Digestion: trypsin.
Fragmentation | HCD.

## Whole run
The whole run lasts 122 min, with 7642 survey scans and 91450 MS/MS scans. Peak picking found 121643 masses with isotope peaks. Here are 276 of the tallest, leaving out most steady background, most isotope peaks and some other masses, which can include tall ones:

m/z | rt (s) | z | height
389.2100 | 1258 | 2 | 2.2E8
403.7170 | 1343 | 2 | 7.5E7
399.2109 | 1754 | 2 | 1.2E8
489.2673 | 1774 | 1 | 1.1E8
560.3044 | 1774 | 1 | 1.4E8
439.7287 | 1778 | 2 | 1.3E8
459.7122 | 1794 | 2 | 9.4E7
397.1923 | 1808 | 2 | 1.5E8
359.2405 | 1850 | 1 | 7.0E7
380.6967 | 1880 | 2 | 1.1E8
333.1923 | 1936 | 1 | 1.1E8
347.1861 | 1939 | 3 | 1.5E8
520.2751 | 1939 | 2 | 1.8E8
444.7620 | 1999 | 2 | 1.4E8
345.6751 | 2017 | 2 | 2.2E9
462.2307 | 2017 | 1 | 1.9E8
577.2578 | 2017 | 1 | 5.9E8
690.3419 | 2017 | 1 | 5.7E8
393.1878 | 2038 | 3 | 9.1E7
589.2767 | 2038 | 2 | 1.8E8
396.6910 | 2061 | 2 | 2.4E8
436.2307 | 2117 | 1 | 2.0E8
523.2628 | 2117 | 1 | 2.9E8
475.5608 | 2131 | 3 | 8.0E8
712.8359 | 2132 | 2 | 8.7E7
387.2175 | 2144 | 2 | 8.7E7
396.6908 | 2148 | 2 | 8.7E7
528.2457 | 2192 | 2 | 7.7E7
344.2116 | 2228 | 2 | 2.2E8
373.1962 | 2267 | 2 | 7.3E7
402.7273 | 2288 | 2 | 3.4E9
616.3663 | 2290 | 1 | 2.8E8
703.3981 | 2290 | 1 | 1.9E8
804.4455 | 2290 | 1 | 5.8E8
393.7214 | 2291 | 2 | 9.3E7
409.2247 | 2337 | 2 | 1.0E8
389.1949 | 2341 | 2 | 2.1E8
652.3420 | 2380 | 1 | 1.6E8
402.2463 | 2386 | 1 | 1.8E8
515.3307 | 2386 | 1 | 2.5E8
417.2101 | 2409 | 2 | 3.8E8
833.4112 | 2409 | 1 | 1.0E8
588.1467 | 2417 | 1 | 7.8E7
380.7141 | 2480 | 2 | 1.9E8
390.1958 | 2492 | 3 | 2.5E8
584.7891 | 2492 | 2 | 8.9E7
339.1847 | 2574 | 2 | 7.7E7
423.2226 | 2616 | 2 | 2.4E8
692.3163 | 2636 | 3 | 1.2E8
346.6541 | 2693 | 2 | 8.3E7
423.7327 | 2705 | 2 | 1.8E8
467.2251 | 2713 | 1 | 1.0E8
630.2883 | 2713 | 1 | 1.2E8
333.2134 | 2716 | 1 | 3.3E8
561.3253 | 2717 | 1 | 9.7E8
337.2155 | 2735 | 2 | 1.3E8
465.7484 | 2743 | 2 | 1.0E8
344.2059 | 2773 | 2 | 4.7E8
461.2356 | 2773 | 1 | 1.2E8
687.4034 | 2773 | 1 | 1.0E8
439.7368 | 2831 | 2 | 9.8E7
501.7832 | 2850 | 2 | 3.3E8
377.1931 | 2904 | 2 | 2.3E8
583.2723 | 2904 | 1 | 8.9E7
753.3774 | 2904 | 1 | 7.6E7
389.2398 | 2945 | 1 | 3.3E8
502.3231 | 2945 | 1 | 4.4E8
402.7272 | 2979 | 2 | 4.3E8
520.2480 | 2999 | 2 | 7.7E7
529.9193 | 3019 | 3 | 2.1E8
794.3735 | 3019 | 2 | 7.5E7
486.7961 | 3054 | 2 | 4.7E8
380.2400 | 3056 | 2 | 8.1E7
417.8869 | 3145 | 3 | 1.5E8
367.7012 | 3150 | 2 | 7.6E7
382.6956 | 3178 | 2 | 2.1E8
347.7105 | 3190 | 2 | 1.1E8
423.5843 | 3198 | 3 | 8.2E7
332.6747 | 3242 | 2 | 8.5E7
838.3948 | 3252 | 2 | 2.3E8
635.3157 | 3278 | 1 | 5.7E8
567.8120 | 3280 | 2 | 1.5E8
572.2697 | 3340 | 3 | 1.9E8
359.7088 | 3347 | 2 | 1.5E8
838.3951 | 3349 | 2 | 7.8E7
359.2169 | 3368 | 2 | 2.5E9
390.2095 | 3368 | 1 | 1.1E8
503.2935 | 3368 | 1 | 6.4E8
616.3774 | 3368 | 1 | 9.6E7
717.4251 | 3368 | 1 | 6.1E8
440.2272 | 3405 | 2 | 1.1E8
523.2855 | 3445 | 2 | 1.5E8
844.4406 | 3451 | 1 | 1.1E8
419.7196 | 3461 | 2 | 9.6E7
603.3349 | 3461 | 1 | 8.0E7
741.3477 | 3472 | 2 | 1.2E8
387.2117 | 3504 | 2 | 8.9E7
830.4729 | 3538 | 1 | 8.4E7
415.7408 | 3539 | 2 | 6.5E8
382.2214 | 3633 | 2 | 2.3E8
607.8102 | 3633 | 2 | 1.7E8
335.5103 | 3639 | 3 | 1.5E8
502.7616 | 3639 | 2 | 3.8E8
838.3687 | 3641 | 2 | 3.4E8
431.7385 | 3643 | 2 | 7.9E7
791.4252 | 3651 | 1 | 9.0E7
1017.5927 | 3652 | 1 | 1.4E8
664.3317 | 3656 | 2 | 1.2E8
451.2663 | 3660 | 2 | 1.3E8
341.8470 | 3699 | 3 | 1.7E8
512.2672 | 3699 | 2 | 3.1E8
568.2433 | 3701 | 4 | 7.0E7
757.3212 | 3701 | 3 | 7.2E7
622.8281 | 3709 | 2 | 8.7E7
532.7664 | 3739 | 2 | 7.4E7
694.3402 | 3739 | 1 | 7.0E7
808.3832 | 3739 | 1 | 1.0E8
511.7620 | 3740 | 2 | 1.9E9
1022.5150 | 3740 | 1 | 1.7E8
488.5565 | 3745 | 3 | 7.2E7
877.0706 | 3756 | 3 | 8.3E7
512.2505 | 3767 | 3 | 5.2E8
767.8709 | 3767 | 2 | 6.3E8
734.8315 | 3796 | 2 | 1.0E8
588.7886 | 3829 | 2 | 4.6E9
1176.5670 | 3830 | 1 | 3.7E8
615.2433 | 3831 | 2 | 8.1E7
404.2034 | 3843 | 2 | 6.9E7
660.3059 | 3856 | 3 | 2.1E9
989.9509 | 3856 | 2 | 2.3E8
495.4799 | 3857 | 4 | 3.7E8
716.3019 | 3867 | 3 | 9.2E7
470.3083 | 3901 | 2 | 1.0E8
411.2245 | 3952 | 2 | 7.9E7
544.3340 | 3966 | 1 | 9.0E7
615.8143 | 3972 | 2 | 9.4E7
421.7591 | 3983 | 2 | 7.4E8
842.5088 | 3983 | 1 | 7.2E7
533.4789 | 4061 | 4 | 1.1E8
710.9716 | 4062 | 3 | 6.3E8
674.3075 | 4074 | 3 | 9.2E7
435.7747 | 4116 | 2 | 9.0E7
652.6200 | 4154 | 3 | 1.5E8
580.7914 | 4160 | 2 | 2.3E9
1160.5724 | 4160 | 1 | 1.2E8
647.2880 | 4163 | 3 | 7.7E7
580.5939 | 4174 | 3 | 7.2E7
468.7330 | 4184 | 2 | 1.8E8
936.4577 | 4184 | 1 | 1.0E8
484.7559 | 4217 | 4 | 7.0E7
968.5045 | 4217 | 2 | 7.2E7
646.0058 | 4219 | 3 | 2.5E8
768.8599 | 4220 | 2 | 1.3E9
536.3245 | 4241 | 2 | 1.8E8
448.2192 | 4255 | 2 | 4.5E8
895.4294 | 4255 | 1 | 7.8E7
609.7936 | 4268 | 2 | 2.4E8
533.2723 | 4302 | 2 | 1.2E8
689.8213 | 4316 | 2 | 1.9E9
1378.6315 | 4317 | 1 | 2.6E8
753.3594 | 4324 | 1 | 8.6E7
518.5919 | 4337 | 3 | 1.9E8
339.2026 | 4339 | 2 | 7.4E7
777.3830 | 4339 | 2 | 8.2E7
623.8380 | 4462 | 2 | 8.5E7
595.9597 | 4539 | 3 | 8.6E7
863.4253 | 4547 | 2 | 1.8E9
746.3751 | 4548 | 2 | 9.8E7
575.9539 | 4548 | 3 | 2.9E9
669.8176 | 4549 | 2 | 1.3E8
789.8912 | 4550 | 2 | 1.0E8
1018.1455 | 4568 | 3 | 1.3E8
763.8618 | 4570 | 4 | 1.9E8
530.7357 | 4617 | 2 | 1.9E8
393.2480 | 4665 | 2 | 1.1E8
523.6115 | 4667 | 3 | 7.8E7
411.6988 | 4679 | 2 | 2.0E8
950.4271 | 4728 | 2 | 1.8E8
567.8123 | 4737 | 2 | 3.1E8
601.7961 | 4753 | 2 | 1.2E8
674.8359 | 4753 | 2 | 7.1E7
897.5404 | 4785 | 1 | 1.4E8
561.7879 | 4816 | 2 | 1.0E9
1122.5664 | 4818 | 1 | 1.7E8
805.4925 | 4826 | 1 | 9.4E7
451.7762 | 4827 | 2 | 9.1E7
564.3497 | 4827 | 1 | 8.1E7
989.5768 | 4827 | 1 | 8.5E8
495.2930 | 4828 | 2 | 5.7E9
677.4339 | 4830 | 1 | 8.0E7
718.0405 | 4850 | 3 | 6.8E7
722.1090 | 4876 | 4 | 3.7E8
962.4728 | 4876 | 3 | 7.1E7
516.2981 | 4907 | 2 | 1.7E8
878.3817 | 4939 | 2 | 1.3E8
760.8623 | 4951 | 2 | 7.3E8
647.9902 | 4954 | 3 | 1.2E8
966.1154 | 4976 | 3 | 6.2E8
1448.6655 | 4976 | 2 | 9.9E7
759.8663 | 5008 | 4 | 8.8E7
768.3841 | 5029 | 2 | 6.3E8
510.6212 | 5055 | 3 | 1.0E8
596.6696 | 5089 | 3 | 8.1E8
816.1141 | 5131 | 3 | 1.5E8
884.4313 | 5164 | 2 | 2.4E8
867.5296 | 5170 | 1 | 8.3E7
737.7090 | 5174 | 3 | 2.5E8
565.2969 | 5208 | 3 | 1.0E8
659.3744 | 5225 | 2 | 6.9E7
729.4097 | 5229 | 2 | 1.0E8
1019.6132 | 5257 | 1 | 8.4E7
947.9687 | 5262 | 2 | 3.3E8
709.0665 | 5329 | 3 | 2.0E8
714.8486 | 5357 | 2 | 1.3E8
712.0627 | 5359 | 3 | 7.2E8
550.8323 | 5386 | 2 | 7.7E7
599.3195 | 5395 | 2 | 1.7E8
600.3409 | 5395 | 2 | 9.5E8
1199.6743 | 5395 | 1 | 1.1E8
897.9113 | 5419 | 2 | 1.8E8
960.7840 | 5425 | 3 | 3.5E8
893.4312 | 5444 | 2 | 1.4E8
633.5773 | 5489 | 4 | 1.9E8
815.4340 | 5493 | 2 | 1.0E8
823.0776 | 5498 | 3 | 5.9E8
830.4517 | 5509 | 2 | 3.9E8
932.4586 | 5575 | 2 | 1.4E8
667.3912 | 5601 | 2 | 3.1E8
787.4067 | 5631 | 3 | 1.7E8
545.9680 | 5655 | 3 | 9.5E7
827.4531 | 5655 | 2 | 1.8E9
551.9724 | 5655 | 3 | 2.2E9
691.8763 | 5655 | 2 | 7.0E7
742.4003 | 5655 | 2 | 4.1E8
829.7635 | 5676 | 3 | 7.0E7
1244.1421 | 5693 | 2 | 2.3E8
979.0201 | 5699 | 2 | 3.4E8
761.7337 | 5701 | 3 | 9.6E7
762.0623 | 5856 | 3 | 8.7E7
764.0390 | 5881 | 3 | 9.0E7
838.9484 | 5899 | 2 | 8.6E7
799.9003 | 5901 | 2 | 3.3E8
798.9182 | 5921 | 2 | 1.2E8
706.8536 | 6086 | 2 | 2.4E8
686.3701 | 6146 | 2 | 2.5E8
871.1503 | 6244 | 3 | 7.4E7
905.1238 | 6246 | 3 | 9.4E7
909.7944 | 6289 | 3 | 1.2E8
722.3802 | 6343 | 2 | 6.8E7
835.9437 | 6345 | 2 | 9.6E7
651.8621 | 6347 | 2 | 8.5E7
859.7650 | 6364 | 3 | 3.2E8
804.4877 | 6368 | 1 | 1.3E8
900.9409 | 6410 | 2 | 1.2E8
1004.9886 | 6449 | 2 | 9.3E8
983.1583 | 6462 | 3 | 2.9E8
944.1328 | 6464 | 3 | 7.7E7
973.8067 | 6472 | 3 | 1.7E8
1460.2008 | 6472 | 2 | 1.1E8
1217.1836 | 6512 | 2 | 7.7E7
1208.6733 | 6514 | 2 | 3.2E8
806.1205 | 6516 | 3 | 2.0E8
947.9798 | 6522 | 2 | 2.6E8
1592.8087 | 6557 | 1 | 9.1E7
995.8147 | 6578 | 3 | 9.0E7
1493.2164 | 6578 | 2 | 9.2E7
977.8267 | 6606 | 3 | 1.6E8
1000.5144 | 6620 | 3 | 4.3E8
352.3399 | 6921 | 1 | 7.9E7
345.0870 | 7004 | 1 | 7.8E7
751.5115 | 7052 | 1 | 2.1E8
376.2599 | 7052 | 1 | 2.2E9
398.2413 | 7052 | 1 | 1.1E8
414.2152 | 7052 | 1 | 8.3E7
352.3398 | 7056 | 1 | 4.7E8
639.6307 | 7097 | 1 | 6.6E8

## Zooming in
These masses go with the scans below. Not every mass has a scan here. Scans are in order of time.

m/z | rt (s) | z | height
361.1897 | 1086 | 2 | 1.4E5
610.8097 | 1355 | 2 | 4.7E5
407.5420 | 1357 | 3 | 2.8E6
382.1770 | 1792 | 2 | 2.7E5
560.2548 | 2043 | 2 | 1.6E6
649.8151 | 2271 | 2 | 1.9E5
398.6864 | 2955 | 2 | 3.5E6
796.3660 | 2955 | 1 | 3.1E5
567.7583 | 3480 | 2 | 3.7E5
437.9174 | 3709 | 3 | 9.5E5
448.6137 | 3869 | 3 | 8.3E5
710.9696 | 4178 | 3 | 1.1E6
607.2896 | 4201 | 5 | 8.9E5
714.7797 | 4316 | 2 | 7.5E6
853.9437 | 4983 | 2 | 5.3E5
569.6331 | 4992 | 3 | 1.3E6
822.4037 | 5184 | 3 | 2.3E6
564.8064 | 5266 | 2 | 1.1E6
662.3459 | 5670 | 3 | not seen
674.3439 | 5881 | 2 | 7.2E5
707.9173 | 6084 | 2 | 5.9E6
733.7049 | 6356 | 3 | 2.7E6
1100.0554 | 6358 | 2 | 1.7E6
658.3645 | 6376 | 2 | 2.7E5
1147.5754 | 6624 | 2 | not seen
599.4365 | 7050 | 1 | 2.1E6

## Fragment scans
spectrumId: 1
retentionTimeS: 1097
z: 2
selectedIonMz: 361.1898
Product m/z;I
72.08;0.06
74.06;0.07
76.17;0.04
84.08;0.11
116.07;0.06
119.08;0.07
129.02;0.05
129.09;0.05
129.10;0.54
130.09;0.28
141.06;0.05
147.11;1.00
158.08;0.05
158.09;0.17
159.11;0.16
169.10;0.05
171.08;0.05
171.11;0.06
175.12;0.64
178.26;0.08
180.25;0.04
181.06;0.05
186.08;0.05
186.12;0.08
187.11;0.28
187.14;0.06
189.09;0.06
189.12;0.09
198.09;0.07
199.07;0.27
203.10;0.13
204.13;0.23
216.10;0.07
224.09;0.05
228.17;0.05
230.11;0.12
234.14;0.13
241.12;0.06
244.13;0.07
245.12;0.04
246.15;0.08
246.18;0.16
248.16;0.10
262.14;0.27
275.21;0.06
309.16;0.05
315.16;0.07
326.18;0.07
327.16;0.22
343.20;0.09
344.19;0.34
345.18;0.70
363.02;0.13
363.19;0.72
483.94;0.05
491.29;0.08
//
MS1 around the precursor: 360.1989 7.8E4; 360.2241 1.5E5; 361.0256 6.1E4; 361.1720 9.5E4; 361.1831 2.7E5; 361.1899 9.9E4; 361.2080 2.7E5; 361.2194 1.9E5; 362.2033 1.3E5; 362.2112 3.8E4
Candidate: no confident match

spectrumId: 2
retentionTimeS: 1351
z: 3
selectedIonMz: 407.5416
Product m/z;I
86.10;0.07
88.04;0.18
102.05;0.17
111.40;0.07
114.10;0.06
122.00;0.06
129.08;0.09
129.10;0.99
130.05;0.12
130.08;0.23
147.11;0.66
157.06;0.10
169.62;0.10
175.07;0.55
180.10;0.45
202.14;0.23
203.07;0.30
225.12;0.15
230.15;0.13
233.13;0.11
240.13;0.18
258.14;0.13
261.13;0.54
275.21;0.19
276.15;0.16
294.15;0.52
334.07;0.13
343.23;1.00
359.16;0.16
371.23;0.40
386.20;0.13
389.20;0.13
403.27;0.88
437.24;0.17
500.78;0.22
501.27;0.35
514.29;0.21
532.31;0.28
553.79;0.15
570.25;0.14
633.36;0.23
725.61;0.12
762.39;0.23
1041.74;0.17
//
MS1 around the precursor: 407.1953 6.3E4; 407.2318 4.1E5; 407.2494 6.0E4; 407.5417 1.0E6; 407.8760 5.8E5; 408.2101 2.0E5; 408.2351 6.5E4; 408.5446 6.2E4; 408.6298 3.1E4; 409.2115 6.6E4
Candidate: DSQKETEGAKK
P(correct): 99%
Close rivals: none
Labelled peaks: 88.04 -> a(1); 102.05 -> imm E; 129.10 -> y(1)-H2O; 130.08 -> y(1)-NH3; 147.11 -> y(1); 175.07 -> a(2); 202.14 -> y(4) 2+; 203.07 -> b(2); 258.14 -> y(5)-NH3 2+; 275.21 -> y(2); 359.16 -> int TEGA; 386.20 -> int QKE; 403.27 -> y(4); 437.24 -> y(8)-NH3 2+; 500.78 -> y(9)-H2O 2+; 501.27 -> y(9)-NH3 2+; 514.29 -> y(5)-H2O; 532.31 -> y(5); 570.25 -> b(5)-H2O; 633.36 -> y(6); 762.39 -> y(7)

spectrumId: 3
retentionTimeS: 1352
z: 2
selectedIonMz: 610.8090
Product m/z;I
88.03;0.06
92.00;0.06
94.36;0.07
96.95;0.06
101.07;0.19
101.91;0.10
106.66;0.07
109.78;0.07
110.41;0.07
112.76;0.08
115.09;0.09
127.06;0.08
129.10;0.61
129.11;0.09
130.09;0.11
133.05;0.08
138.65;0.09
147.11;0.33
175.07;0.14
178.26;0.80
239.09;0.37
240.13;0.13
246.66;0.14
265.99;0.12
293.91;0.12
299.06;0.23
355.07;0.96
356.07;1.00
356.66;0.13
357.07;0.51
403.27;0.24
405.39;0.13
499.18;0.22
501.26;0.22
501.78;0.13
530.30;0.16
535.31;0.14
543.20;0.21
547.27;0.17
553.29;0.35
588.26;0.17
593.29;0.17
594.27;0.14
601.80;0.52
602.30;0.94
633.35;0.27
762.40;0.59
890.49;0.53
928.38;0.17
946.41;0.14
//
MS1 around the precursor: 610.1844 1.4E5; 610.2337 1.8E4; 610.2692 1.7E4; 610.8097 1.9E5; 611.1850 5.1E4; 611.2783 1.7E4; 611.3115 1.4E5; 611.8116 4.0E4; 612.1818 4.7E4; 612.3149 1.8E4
The same neutral mass as scan 2, in a different charge state and at about the same time. Shared peaks include scan 2's y(1), y(4), y(6) and y(7).
Candidate: DSQKETEGAKK
P(correct): 99%
Close rivals: none
Labelled peaks: 101.07 -> imm Q; 129.10 -> y(1)-H2O; 130.09 -> y(1)-NH3; 147.11 -> y(1); 175.07 -> a(2); 403.27 -> y(4); 501.26 -> y(9)-NH3 2+; 553.29 -> y(10) 2+; 588.26 -> b(5); 601.80 -> prec-H2O 2+; 602.30 -> prec-NH3 2+; 633.35 -> y(6); 762.40 -> y(7); 890.49 -> y(8); 946.41 -> b(9)

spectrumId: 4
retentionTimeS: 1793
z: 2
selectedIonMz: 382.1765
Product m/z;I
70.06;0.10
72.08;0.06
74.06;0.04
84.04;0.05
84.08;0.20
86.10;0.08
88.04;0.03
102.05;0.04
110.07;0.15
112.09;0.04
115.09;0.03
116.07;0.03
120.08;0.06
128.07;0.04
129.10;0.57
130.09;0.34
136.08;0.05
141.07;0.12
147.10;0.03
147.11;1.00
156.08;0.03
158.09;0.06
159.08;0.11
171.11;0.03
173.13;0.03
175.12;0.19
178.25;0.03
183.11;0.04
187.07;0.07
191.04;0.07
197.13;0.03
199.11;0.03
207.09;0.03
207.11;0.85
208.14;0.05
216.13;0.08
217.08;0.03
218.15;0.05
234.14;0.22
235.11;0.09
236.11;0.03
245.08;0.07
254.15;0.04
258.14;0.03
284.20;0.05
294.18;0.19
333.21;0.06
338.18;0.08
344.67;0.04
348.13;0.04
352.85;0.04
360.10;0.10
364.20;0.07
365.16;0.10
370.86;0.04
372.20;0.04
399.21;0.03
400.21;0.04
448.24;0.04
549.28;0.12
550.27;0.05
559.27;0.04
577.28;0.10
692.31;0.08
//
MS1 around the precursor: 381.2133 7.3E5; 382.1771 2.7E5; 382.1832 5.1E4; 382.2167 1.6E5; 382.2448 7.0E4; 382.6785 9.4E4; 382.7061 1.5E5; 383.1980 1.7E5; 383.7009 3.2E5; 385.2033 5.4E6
Candidate: ADEDVSK
P(correct): 99%
Close rivals: none
Labelled peaks: 72.08 -> imm V; 84.04 -> imm E-H2O; 84.08 -> imm K-NH3; 88.04 -> imm D; 102.05 -> imm E; 129.10 -> y(1)-H2O; 130.09 -> y(1)-NH3; 147.11 -> y(1); 159.08 -> a(2); 187.07 -> b(2); 216.13 -> y(2)-H2O; 234.14 -> y(2); 333.21 -> y(3); 360.10 -> int DED; 448.24 -> y(4); 559.27 -> y(5)-H2O; 577.28 -> y(5); 692.31 -> y(6)

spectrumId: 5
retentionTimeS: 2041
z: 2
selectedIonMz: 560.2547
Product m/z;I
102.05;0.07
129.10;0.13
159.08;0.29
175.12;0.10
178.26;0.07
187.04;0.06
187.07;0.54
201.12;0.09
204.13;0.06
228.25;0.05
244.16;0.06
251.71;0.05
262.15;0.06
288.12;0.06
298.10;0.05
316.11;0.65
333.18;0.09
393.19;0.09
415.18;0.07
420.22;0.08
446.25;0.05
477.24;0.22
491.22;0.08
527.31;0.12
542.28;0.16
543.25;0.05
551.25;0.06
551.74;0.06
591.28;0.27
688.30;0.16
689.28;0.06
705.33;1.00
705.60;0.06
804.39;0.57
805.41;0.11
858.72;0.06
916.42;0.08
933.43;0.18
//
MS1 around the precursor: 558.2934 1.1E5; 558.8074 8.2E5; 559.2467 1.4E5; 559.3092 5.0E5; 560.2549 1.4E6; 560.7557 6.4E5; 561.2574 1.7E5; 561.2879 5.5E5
Candidate: DAEVNNGSSAR
P(correct): 99%
Close rivals: none
Labelled peaks: 102.05 -> imm E; 159.08 -> a(2); 175.12 -> y(1); 187.07 -> b(2); 288.12 -> a(3); 298.10 -> b(3)-H2O; 316.11 -> b(3); 333.18 -> y(3); 415.18 -> b(4); 420.22 -> y(4); 477.24 -> y(5); 551.25 -> prec-H2O 2+; 551.74 -> prec-NH3 2+; 591.28 -> y(6); 688.30 -> y(7)-NH3; 705.33 -> y(7); 804.39 -> y(8); 916.42 -> y(9)-NH3; 933.43 -> y(9)

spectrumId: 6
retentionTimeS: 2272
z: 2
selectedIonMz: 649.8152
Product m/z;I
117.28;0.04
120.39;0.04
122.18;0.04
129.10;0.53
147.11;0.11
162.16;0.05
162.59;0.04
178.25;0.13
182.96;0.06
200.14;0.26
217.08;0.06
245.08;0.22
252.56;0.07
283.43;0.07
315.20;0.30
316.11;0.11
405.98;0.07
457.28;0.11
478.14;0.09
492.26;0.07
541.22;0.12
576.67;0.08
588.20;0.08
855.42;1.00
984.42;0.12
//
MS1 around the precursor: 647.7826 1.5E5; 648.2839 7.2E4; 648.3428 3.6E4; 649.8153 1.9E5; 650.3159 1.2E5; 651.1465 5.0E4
Candidate: DEAKPADDAAPAK
P(correct): 99%
Close rivals: none
Labelled peaks: 129.10 -> y(1)-H2O; 147.11 -> y(1); 200.14 -> y(2)-H2O; 217.08 -> a(2); 245.08 -> b(2); 315.20 -> y(3); 316.11 -> b(3); 457.28 -> y(5); 492.26 -> y(10) 2+; 541.22 -> int PADDAA; 855.42 -> y(9); 984.42 -> b(10)

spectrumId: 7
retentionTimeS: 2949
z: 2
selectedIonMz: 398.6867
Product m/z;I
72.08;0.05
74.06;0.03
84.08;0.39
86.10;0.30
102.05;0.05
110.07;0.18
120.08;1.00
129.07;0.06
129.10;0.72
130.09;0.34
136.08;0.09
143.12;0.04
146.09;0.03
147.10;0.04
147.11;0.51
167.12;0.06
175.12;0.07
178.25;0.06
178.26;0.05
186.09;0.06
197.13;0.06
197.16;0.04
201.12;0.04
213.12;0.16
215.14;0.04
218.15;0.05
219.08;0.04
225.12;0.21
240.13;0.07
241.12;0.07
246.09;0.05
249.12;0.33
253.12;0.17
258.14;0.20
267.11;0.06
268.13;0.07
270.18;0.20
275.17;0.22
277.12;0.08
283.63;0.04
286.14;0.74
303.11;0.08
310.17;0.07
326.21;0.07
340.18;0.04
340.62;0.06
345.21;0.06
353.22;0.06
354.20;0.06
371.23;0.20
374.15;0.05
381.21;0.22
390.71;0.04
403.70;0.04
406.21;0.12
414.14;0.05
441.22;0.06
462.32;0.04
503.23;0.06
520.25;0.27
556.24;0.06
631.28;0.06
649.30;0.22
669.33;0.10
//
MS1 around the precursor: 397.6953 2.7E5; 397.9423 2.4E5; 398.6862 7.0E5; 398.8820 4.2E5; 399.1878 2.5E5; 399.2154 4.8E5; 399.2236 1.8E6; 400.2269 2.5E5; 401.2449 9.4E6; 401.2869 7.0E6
Candidate: FENMGAK
P(correct): 99%
Close rivals: none
Labelled peaks: 84.08 -> imm K-NH3; 102.05 -> imm E; 120.08 -> imm F; 129.10 -> y(1)-H2O; 130.09 -> y(1)-NH3; 147.11 -> y(1); 201.12 -> y(2)-NH3; 218.15 -> y(2); 249.12 -> a(2); 258.14 -> y(3)-NH3; 275.17 -> y(3); 277.12 -> b(2); 303.11 -> int NMG; 374.15 -> int NMGA; 406.21 -> y(4); 503.23 -> y(5)-NH3; 520.25 -> y(5); 631.28 -> y(6)-H2O; 649.30 -> y(6)

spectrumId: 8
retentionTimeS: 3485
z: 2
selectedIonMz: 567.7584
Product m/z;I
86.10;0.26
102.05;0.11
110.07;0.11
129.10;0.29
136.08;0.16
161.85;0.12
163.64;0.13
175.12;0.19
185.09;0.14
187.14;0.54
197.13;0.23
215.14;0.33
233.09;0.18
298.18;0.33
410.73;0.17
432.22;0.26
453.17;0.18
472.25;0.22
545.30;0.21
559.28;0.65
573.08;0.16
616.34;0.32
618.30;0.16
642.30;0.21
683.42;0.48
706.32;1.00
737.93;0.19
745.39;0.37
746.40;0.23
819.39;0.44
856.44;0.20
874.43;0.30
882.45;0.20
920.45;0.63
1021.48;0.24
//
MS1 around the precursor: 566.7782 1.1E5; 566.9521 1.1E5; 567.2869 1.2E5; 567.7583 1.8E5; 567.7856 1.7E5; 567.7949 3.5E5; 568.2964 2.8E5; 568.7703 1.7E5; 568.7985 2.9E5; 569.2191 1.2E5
Candidate: EMEEAIEQR
P(correct): 99%
Close rivals: none
Labelled peaks: 86.10 -> imm L/I; 102.05 -> a(1); 175.12 -> y(1); 233.09 -> a(2); 432.22 -> y(3); 545.30 -> y(4); 616.34 -> y(5); 745.39 -> y(6); 874.43 -> y(7)

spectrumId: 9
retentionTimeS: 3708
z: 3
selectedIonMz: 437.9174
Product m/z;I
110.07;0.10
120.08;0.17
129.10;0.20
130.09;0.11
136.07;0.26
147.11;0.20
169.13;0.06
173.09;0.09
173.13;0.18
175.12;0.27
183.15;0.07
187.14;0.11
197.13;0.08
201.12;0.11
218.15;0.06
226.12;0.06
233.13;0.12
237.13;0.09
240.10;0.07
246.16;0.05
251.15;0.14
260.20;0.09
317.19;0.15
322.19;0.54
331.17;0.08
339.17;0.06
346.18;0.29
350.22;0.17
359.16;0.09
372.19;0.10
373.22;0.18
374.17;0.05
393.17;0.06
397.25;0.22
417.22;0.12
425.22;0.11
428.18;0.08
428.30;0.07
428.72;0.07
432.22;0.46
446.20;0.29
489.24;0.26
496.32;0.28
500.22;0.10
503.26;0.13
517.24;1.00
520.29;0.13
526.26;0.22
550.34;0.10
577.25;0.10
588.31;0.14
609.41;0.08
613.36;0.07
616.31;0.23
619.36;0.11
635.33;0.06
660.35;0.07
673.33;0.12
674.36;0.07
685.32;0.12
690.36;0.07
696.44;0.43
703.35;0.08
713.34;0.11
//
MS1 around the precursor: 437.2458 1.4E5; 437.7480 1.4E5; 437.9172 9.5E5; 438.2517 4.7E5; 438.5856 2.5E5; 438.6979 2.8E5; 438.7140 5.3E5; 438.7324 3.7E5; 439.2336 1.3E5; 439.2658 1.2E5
Candidate: RSDSAVSIVHLK
P(correct): 99%
Close rivals: none
Labelled peaks: 110.07 -> imm H; 129.10 -> y(1)-H2O; 130.09 -> y(1)-NH3; 147.11 -> y(1); 260.20 -> y(2); 331.17 -> a(3); 350.22 -> int IVH; 359.16 -> b(3); 397.25 -> y(3); 428.18 -> b(4)-H2O; 446.20 -> b(4); 489.24 -> a(5); 496.32 -> y(4); 517.24 -> b(5); 588.31 -> a(6); 609.41 -> y(5); 616.31 -> b(6); 685.32 -> b(7)-H2O; 696.44 -> y(6); 703.35 -> b(7)

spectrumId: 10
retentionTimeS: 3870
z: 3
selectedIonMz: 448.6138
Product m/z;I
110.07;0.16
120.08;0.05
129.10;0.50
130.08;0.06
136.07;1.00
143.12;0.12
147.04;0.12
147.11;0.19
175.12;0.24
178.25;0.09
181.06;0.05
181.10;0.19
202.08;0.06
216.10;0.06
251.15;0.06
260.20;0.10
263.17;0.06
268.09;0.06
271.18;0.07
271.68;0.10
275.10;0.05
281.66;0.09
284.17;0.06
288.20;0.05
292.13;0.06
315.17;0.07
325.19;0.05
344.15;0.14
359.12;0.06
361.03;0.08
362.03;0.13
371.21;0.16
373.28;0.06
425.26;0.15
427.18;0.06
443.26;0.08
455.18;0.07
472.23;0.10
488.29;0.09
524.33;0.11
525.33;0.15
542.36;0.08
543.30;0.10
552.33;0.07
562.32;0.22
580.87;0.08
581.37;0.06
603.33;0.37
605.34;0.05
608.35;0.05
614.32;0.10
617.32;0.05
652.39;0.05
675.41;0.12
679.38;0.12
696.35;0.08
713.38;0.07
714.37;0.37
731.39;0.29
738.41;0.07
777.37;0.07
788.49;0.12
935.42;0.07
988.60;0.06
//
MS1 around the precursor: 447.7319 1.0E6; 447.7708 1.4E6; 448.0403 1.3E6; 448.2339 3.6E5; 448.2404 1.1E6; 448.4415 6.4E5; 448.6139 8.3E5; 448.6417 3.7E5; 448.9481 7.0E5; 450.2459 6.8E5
Candidate: KLNSILLHHIR
P(correct): 99%
Close rivals: none
Labelled peaks: 110.07 -> imm H; 175.12 -> y(1); 271.18 -> y(2)-NH3; 281.66 -> y(4) 2+; 288.20 -> y(2); 425.26 -> y(3); 443.26 -> b(4); 543.30 -> y(9)-NH3 2+; 562.32 -> y(4); 652.39 -> b(6)-NH3; 675.41 -> y(5); 788.49 -> y(6); 988.60 -> y(8)

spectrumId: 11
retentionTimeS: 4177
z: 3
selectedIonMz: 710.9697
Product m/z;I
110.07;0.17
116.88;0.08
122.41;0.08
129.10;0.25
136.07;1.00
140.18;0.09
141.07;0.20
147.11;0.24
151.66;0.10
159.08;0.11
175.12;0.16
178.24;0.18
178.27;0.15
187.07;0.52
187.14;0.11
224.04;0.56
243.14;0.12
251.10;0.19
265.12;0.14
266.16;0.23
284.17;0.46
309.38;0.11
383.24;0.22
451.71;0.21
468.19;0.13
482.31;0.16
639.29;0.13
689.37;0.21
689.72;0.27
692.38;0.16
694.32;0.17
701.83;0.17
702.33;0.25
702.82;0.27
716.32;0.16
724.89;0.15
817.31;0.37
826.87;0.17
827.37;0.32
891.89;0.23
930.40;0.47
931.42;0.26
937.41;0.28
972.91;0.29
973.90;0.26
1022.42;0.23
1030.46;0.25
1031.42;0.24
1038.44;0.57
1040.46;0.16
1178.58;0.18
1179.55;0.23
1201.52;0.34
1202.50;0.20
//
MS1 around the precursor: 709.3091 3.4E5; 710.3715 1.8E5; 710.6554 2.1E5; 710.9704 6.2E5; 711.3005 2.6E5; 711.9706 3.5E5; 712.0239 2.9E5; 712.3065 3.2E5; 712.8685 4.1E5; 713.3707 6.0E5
Candidate: no peptide assigned

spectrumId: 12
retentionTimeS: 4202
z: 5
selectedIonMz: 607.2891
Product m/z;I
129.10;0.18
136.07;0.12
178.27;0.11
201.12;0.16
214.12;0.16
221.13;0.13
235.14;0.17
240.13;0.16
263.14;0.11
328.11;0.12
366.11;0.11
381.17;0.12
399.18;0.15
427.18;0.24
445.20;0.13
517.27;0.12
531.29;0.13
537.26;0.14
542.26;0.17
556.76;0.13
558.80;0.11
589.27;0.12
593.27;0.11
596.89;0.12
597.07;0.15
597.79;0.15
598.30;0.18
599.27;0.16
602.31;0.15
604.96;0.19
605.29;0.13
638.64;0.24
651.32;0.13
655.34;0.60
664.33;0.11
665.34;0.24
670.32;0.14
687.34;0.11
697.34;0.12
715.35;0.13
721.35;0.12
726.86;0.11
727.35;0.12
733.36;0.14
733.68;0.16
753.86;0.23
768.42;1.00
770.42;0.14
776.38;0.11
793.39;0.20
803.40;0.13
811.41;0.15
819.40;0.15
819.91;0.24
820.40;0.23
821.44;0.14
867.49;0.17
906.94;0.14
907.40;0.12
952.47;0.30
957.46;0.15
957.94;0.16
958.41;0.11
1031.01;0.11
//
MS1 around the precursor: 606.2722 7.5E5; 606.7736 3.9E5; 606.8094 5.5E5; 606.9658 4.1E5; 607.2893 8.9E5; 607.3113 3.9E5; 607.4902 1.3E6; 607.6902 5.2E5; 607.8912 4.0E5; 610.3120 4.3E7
Candidate: EKWQQGNTFTC[+71.0371]SVLHEGLHN[+0.9840]HHTEK
P(correct): 35%
Close rivals: none
Labelled peaks: 240.13 -> b(2)-H2O; 537.26 -> y(9) 2+; 593.27 -> y(10)-NH3 2+; 604.96 -> y(15) 3+; 638.64 -> y(16) 3+; 651.32 -> y(5); 670.32 -> y(11) 2+; 721.35 -> y(18) 3+; 726.86 -> y(12) 2+; 776.38 -> y(13) 2+; 811.41 -> y(14)-NH3 2+; 819.91 -> y(14) 2+; 906.94 -> y(15) 2+; 957.46 -> y(16) 2+; 1031.01 -> y(17) 2+

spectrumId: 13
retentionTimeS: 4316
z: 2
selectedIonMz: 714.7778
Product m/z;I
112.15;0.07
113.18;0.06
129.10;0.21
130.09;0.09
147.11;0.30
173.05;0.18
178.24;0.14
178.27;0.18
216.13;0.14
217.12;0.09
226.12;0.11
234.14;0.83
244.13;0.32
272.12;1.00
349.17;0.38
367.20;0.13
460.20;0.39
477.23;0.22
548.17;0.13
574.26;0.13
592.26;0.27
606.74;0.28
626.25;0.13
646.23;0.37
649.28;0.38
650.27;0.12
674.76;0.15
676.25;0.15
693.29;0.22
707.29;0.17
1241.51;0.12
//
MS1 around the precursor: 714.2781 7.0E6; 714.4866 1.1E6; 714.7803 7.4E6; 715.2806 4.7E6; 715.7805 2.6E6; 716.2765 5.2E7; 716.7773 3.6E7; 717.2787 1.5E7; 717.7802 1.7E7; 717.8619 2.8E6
Candidate: no peptide assigned

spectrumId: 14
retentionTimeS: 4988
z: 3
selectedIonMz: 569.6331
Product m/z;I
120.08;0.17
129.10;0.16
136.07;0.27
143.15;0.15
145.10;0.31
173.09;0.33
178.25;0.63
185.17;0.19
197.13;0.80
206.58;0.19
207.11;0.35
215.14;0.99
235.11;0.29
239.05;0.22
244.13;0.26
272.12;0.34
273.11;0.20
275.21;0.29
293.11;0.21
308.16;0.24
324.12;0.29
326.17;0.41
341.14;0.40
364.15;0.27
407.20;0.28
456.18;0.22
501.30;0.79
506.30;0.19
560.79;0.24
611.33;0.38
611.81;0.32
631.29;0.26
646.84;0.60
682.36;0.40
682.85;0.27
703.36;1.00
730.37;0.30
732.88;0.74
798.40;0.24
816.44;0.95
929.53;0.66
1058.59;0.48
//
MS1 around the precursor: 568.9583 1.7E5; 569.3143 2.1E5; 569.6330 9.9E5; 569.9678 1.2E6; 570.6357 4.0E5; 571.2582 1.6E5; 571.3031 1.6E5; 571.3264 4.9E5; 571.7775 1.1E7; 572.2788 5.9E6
Candidate: EITAAYEILSDPEKK
P(correct): 99%
Close rivals: none
Labelled peaks: 129.10 -> y(1)-H2O; 136.07 -> imm Y; 145.10 -> int TA-CO; 173.09 -> int TA; 207.11 -> int AY-CO; 215.14 -> a(2); 235.11 -> int AY; 244.13 -> int TAA; 275.21 -> y(2); 293.11 -> int YE; 326.17 -> b(3)-H2O; 364.15 -> int AYE; 501.30 -> y(4); 611.33 -> y(10) 2+; 646.84 -> y(11) 2+; 682.36 -> y(12) 2+; 703.36 -> y(6); 732.88 -> y(13) 2+; 816.44 -> y(7); 929.53 -> y(8); 1058.59 -> y(9)

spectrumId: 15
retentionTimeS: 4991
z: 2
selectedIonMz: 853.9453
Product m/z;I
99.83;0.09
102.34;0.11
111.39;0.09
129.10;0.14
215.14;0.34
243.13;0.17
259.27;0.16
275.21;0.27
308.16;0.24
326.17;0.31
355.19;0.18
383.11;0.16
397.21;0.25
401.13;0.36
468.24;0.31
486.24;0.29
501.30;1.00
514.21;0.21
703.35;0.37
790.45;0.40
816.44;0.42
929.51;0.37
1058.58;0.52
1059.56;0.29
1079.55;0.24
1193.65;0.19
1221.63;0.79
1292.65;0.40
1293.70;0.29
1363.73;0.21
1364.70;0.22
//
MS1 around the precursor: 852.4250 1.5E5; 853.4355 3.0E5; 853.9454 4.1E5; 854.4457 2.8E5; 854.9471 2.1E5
The same neutral mass as scan 14, in a different charge state and at about the same time. Recurring here: that scan's y(2), y(4), y(6), y(7), y(8) and y(9).
Candidate: EITAAYEILSDPEKK
P(correct): 99%
Close rivals: none
Labelled peaks: 129.10 -> y(1)-H2O; 215.14 -> a(2); 243.13 -> b(2); 275.21 -> y(2); 326.17 -> b(3)-H2O; 355.19 -> int PEK; 397.21 -> b(4)-H2O; 468.24 -> b(5)-H2O; 501.30 -> y(4); 703.35 -> y(6); 816.44 -> y(7); 929.51 -> y(8); 1058.58 -> y(9); 1221.63 -> y(10); 1292.65 -> y(11); 1363.73 -> y(12)

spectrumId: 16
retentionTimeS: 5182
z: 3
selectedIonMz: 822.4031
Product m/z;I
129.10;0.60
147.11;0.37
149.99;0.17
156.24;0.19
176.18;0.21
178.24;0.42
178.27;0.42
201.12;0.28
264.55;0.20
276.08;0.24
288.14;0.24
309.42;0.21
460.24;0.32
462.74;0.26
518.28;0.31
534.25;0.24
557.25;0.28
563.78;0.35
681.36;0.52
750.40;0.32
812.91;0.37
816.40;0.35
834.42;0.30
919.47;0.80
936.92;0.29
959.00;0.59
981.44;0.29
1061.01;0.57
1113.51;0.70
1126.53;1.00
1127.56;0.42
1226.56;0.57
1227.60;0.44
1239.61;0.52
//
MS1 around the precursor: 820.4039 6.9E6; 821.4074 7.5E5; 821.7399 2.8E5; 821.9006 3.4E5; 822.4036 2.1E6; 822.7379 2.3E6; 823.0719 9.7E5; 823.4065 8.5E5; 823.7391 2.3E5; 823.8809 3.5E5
Candidate: SEQGFHLANELLSDDKYSANVK
P(correct): 90%
Close rivals: none
Labelled peaks: 129.10 -> y(1)-H2O; 147.11 -> y(1); 201.12 -> int LS; 462.74 -> y(8) 2+; 557.25 -> b(10) 2+; 563.78 -> y(10) 2+; 681.36 -> y(6); 816.40 -> prec-H2O 3+; 959.00 -> y(17) 2+; 1113.51 -> b(10); 1126.53 -> y(10); 1226.56 -> b(11); 1239.61 -> y(11)

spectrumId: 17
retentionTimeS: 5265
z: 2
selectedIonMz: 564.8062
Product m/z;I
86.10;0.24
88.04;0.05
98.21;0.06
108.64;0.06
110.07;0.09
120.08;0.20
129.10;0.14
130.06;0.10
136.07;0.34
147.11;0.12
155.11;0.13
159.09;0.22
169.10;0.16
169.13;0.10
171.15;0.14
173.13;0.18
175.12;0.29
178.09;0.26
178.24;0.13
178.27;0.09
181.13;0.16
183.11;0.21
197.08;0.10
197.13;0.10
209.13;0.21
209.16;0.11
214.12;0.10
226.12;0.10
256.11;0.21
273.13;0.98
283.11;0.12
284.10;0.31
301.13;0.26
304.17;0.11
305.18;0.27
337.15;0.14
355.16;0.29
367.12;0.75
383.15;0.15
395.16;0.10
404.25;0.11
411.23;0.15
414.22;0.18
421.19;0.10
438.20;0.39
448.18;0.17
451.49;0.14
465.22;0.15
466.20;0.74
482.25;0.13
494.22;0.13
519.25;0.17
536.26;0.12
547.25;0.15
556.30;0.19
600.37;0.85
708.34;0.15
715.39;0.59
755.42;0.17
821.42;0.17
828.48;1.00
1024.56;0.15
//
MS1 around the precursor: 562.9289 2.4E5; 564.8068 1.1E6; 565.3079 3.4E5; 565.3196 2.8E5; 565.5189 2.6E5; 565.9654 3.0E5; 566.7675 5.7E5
Candidate: NWLDPVVASK
P(correct): 99%
Close rivals: none
Labelled peaks: 86.10 -> imm L/I; 88.04 -> imm D; 129.10 -> y(1)-H2O; 147.11 -> y(1); 159.09 -> imm W; 273.13 -> a(2); 284.10 -> b(2)-NH3; 301.13 -> b(2); 305.18 -> y(3); 404.25 -> y(4); 556.30 -> prec-NH3 2+; 600.37 -> y(6); 708.34 -> b(6)-NH3; 715.39 -> y(7); 828.48 -> y(8)

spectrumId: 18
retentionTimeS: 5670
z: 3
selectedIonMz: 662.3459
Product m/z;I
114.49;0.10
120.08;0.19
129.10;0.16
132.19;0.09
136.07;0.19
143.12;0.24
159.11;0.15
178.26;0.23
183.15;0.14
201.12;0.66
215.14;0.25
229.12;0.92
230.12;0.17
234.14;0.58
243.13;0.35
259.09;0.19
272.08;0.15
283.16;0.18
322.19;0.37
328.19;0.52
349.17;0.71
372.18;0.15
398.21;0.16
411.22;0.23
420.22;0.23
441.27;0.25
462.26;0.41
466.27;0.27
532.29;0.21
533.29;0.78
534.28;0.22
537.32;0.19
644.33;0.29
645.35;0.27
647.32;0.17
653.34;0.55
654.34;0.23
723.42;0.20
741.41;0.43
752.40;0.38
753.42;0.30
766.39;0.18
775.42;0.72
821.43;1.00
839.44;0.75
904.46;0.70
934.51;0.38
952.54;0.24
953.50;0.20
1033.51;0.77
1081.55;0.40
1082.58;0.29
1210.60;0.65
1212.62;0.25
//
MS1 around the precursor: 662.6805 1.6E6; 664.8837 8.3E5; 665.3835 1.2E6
Candidate: IAHPSFVSIEEIEAIDSK
P(correct): 99%
Close rivals: none
Labelled peaks: 120.08 -> imm F; 129.10 -> y(1)-H2O; 201.12 -> b(4)-H2O 2+; 215.14 -> int IE-CO; 229.12 -> int ID; 234.14 -> y(2); 243.13 -> int IE; 259.09 -> int EE; 322.19 -> b(3); 349.17 -> y(3); 372.18 -> int IEE; 411.22 -> b(8)-H2O 2+; 420.22 -> b(8) 2+; 462.26 -> y(4); 532.29 -> b(10)-H2O 2+; 533.29 -> y(5); 644.33 -> y(6)-H2O; 653.34 -> b(6); 752.40 -> b(7); 775.42 -> y(7); 821.43 -> b(8)-H2O; 839.44 -> b(8); 904.46 -> y(8); 934.51 -> b(9)-H2O; 952.54 -> b(9); 1033.51 -> y(9); 1081.55 -> b(10); 1210.60 -> b(11)

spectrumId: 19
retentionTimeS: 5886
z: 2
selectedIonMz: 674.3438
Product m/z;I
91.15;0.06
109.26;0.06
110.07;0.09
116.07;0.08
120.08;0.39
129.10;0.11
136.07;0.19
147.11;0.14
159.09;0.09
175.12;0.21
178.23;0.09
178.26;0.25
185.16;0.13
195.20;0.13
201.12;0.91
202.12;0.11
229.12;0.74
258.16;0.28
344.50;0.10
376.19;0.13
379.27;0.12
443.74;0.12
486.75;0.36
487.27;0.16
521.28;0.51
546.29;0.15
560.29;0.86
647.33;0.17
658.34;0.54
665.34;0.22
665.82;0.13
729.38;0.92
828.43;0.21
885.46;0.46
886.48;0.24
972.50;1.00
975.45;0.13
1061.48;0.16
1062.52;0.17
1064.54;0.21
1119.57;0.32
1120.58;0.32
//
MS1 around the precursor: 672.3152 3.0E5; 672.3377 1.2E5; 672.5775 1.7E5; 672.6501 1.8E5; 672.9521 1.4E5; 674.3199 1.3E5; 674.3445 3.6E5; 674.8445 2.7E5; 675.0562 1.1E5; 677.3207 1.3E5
Candidate: DLFSGVAHGFAAR
P(correct): 99%
Close rivals: none
Labelled peaks: 110.07 -> imm H; 120.08 -> imm F; 175.12 -> y(1); 201.12 -> a(2); 229.12 -> b(2); 376.19 -> b(3); 486.75 -> y(10) 2+; 521.28 -> y(5); 560.29 -> y(11) 2+; 658.34 -> y(6); 665.34 -> prec-H2O 2+; 665.82 -> prec-NH3 2+; 729.38 -> y(7); 828.43 -> y(8); 885.46 -> y(9); 972.50 -> y(10); 1119.57 -> y(11)

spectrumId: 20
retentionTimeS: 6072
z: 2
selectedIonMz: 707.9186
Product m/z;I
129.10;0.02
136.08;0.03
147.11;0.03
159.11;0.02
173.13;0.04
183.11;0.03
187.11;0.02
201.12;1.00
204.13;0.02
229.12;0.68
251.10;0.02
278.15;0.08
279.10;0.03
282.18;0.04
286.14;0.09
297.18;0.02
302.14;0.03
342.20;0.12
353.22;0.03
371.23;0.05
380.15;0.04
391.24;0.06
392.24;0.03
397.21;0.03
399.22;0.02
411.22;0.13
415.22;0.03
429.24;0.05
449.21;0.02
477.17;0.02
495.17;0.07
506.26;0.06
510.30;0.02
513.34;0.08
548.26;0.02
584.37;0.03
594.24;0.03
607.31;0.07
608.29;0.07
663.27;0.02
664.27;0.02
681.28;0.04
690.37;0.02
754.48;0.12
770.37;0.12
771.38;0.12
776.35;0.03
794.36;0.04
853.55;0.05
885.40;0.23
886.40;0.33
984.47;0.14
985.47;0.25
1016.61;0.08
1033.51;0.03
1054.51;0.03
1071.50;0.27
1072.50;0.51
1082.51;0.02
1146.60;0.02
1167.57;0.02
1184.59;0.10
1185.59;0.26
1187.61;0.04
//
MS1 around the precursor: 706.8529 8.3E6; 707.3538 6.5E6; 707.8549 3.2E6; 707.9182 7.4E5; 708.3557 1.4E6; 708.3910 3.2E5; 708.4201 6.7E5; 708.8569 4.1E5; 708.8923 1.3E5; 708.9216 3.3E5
Candidate: LDGIYVGIAPLVGK
P(correct): 99%
Close rivals: none
Labelled peaks: 129.10 -> y(1)-H2O; 136.08 -> imm Y; 147.11 -> y(1); 187.11 -> y(2)-NH3; 201.12 -> a(2); 204.13 -> y(2); 229.12 -> b(2); 282.18 -> int IAP; 286.14 -> b(3); 371.23 -> a(4); 399.22 -> b(4); 513.34 -> y(5); 584.37 -> y(6); 754.48 -> y(8); 853.55 -> y(9); 1016.61 -> y(10)
Likely co-fragmented peptide: DILSVDYTDIMK (2+), giving 278.15 -> y(2); 342.20 -> b(3); 391.24 -> y(3); 429.24 -> b(4); 506.26 -> y(4); 607.31 -> y(5); 770.37 -> y(6); 885.40 -> y(7); 984.47 -> y(8); 1071.50 -> y(9); 1184.59 -> y(10)

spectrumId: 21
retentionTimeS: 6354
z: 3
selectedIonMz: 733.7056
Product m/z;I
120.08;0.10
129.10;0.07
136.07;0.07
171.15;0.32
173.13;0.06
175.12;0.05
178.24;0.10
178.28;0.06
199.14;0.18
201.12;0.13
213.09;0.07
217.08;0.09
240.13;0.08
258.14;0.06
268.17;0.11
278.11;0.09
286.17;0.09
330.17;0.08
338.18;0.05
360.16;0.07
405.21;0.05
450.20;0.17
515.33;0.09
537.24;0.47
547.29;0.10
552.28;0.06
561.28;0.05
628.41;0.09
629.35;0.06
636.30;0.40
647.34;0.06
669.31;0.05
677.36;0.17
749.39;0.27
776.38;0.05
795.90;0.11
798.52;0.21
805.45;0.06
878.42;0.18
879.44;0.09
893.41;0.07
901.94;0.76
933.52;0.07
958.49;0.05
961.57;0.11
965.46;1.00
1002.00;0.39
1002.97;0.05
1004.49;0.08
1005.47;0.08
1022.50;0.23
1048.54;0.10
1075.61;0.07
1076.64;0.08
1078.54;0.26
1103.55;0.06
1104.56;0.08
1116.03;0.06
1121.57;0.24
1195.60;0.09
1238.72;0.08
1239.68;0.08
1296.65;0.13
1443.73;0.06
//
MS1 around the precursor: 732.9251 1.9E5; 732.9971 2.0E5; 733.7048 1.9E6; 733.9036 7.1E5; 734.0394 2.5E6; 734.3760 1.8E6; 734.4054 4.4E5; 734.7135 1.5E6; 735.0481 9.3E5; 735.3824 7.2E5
Candidate: EKFELFGGNVISELVSC[+71.0371]EK
P(correct): 90%
Close rivals: none
Labelled peaks: 120.08 -> imm F; 129.10 -> y(1)-H2O; 173.13 -> int IS-CO; 201.12 -> int IS; 217.08 -> int SE; 240.13 -> b(2)-H2O; 258.14 -> b(2); 330.17 -> int ISE; 405.21 -> b(3); 450.20 -> y(3); 537.24 -> y(4); 552.28 -> b(10)-H2O 2+; 561.28 -> b(10) 2+; 636.30 -> y(5); 647.34 -> b(5); 749.39 -> y(6); 776.38 -> b(6)-H2O; 878.42 -> y(7); 965.46 -> y(8); 1004.49 -> b(9)-H2O; 1005.47 -> b(9)-NH3; 1022.50 -> b(9); 1078.54 -> y(9); 1103.55 -> b(10)-H2O; 1104.56 -> b(10)-H2O 13C; 1121.57 -> b(10)

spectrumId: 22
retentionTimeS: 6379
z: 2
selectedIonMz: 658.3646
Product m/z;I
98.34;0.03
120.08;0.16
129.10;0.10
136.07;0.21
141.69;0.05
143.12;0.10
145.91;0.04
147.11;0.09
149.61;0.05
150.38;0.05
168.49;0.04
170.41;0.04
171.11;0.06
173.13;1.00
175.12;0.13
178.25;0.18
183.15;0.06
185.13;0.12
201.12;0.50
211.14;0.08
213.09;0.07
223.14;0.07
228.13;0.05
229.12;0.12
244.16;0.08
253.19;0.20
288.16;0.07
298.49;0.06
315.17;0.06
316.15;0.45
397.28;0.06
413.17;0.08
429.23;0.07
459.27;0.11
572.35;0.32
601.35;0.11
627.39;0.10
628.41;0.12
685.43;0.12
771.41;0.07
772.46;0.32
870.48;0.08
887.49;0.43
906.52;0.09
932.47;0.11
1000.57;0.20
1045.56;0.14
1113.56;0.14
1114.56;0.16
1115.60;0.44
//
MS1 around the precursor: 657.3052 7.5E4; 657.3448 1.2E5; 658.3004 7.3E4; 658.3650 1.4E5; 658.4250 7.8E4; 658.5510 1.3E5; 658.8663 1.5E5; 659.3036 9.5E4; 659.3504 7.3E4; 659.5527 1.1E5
Candidate: SLDLDSIINAVR
P(correct): 99%
Close rivals: none
Labelled peaks: 143.12 -> int AV-CO; 171.11 -> int AV; 173.13 -> a(2); 175.12 -> y(1); 201.12 -> b(2); 228.13 -> int IN; 229.12 -> int LD; 288.16 -> a(3); 316.15 -> b(3); 429.23 -> b(4); 459.27 -> y(4); 572.35 -> y(5); 685.43 -> y(6); 772.46 -> y(7); 887.49 -> y(8); 1000.57 -> y(9); 1115.60 -> y(10)

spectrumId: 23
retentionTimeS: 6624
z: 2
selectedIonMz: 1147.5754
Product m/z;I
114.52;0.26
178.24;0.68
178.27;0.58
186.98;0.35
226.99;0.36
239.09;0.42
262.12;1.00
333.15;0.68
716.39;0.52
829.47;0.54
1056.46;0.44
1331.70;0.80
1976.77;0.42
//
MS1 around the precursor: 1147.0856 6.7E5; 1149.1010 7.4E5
Candidate: FNALDTDWGFANLIDLNNLK
P(correct): 60%
Close rivals: none
Labelled peaks: 262.12 -> b(2); 333.15 -> b(3); 716.39 -> y(6); 829.47 -> y(7)

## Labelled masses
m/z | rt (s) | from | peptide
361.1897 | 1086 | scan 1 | no label
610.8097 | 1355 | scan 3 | DSQKETEGAKK
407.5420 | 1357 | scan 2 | DSQKETEGAKK
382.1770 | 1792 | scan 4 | ADEDVSK
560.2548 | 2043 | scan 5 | DAEVNNGSSAR
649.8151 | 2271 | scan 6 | DEAKPADDAAPAK
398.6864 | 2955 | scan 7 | FENMGAK
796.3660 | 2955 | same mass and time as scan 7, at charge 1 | FENMGAK
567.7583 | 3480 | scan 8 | EMEEAIEQR
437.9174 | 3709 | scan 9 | RSDSAVSIVHLK
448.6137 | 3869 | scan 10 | KLNSILLHHIR
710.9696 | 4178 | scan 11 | no label
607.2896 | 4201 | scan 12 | EKWQQGNTFTC[+71.0371]SVLHEGLHN[+0.9840]HHTEK (only a guess)
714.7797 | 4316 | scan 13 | no label
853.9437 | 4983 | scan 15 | EITAAYEILSDPEKK
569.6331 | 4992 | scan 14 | EITAAYEILSDPEKK
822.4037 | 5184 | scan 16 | SEQGFHLANELLSDDKYSANVK
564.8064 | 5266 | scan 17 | NWLDPVVASK
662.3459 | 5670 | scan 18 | IAHPSFVSIEEIEAIDSK
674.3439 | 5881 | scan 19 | DLFSGVAHGFAAR
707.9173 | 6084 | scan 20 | LDGIYVGIAPLVGK
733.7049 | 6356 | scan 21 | EKFELFGGNVISELVSC[+71.0371]EK
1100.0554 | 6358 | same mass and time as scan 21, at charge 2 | EKFELFGGNVISELVSC[+71.0371]EK
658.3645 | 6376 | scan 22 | SLDLDSIINAVR
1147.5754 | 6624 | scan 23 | FNALDTDWGFANLIDLNNLK (uncertain)
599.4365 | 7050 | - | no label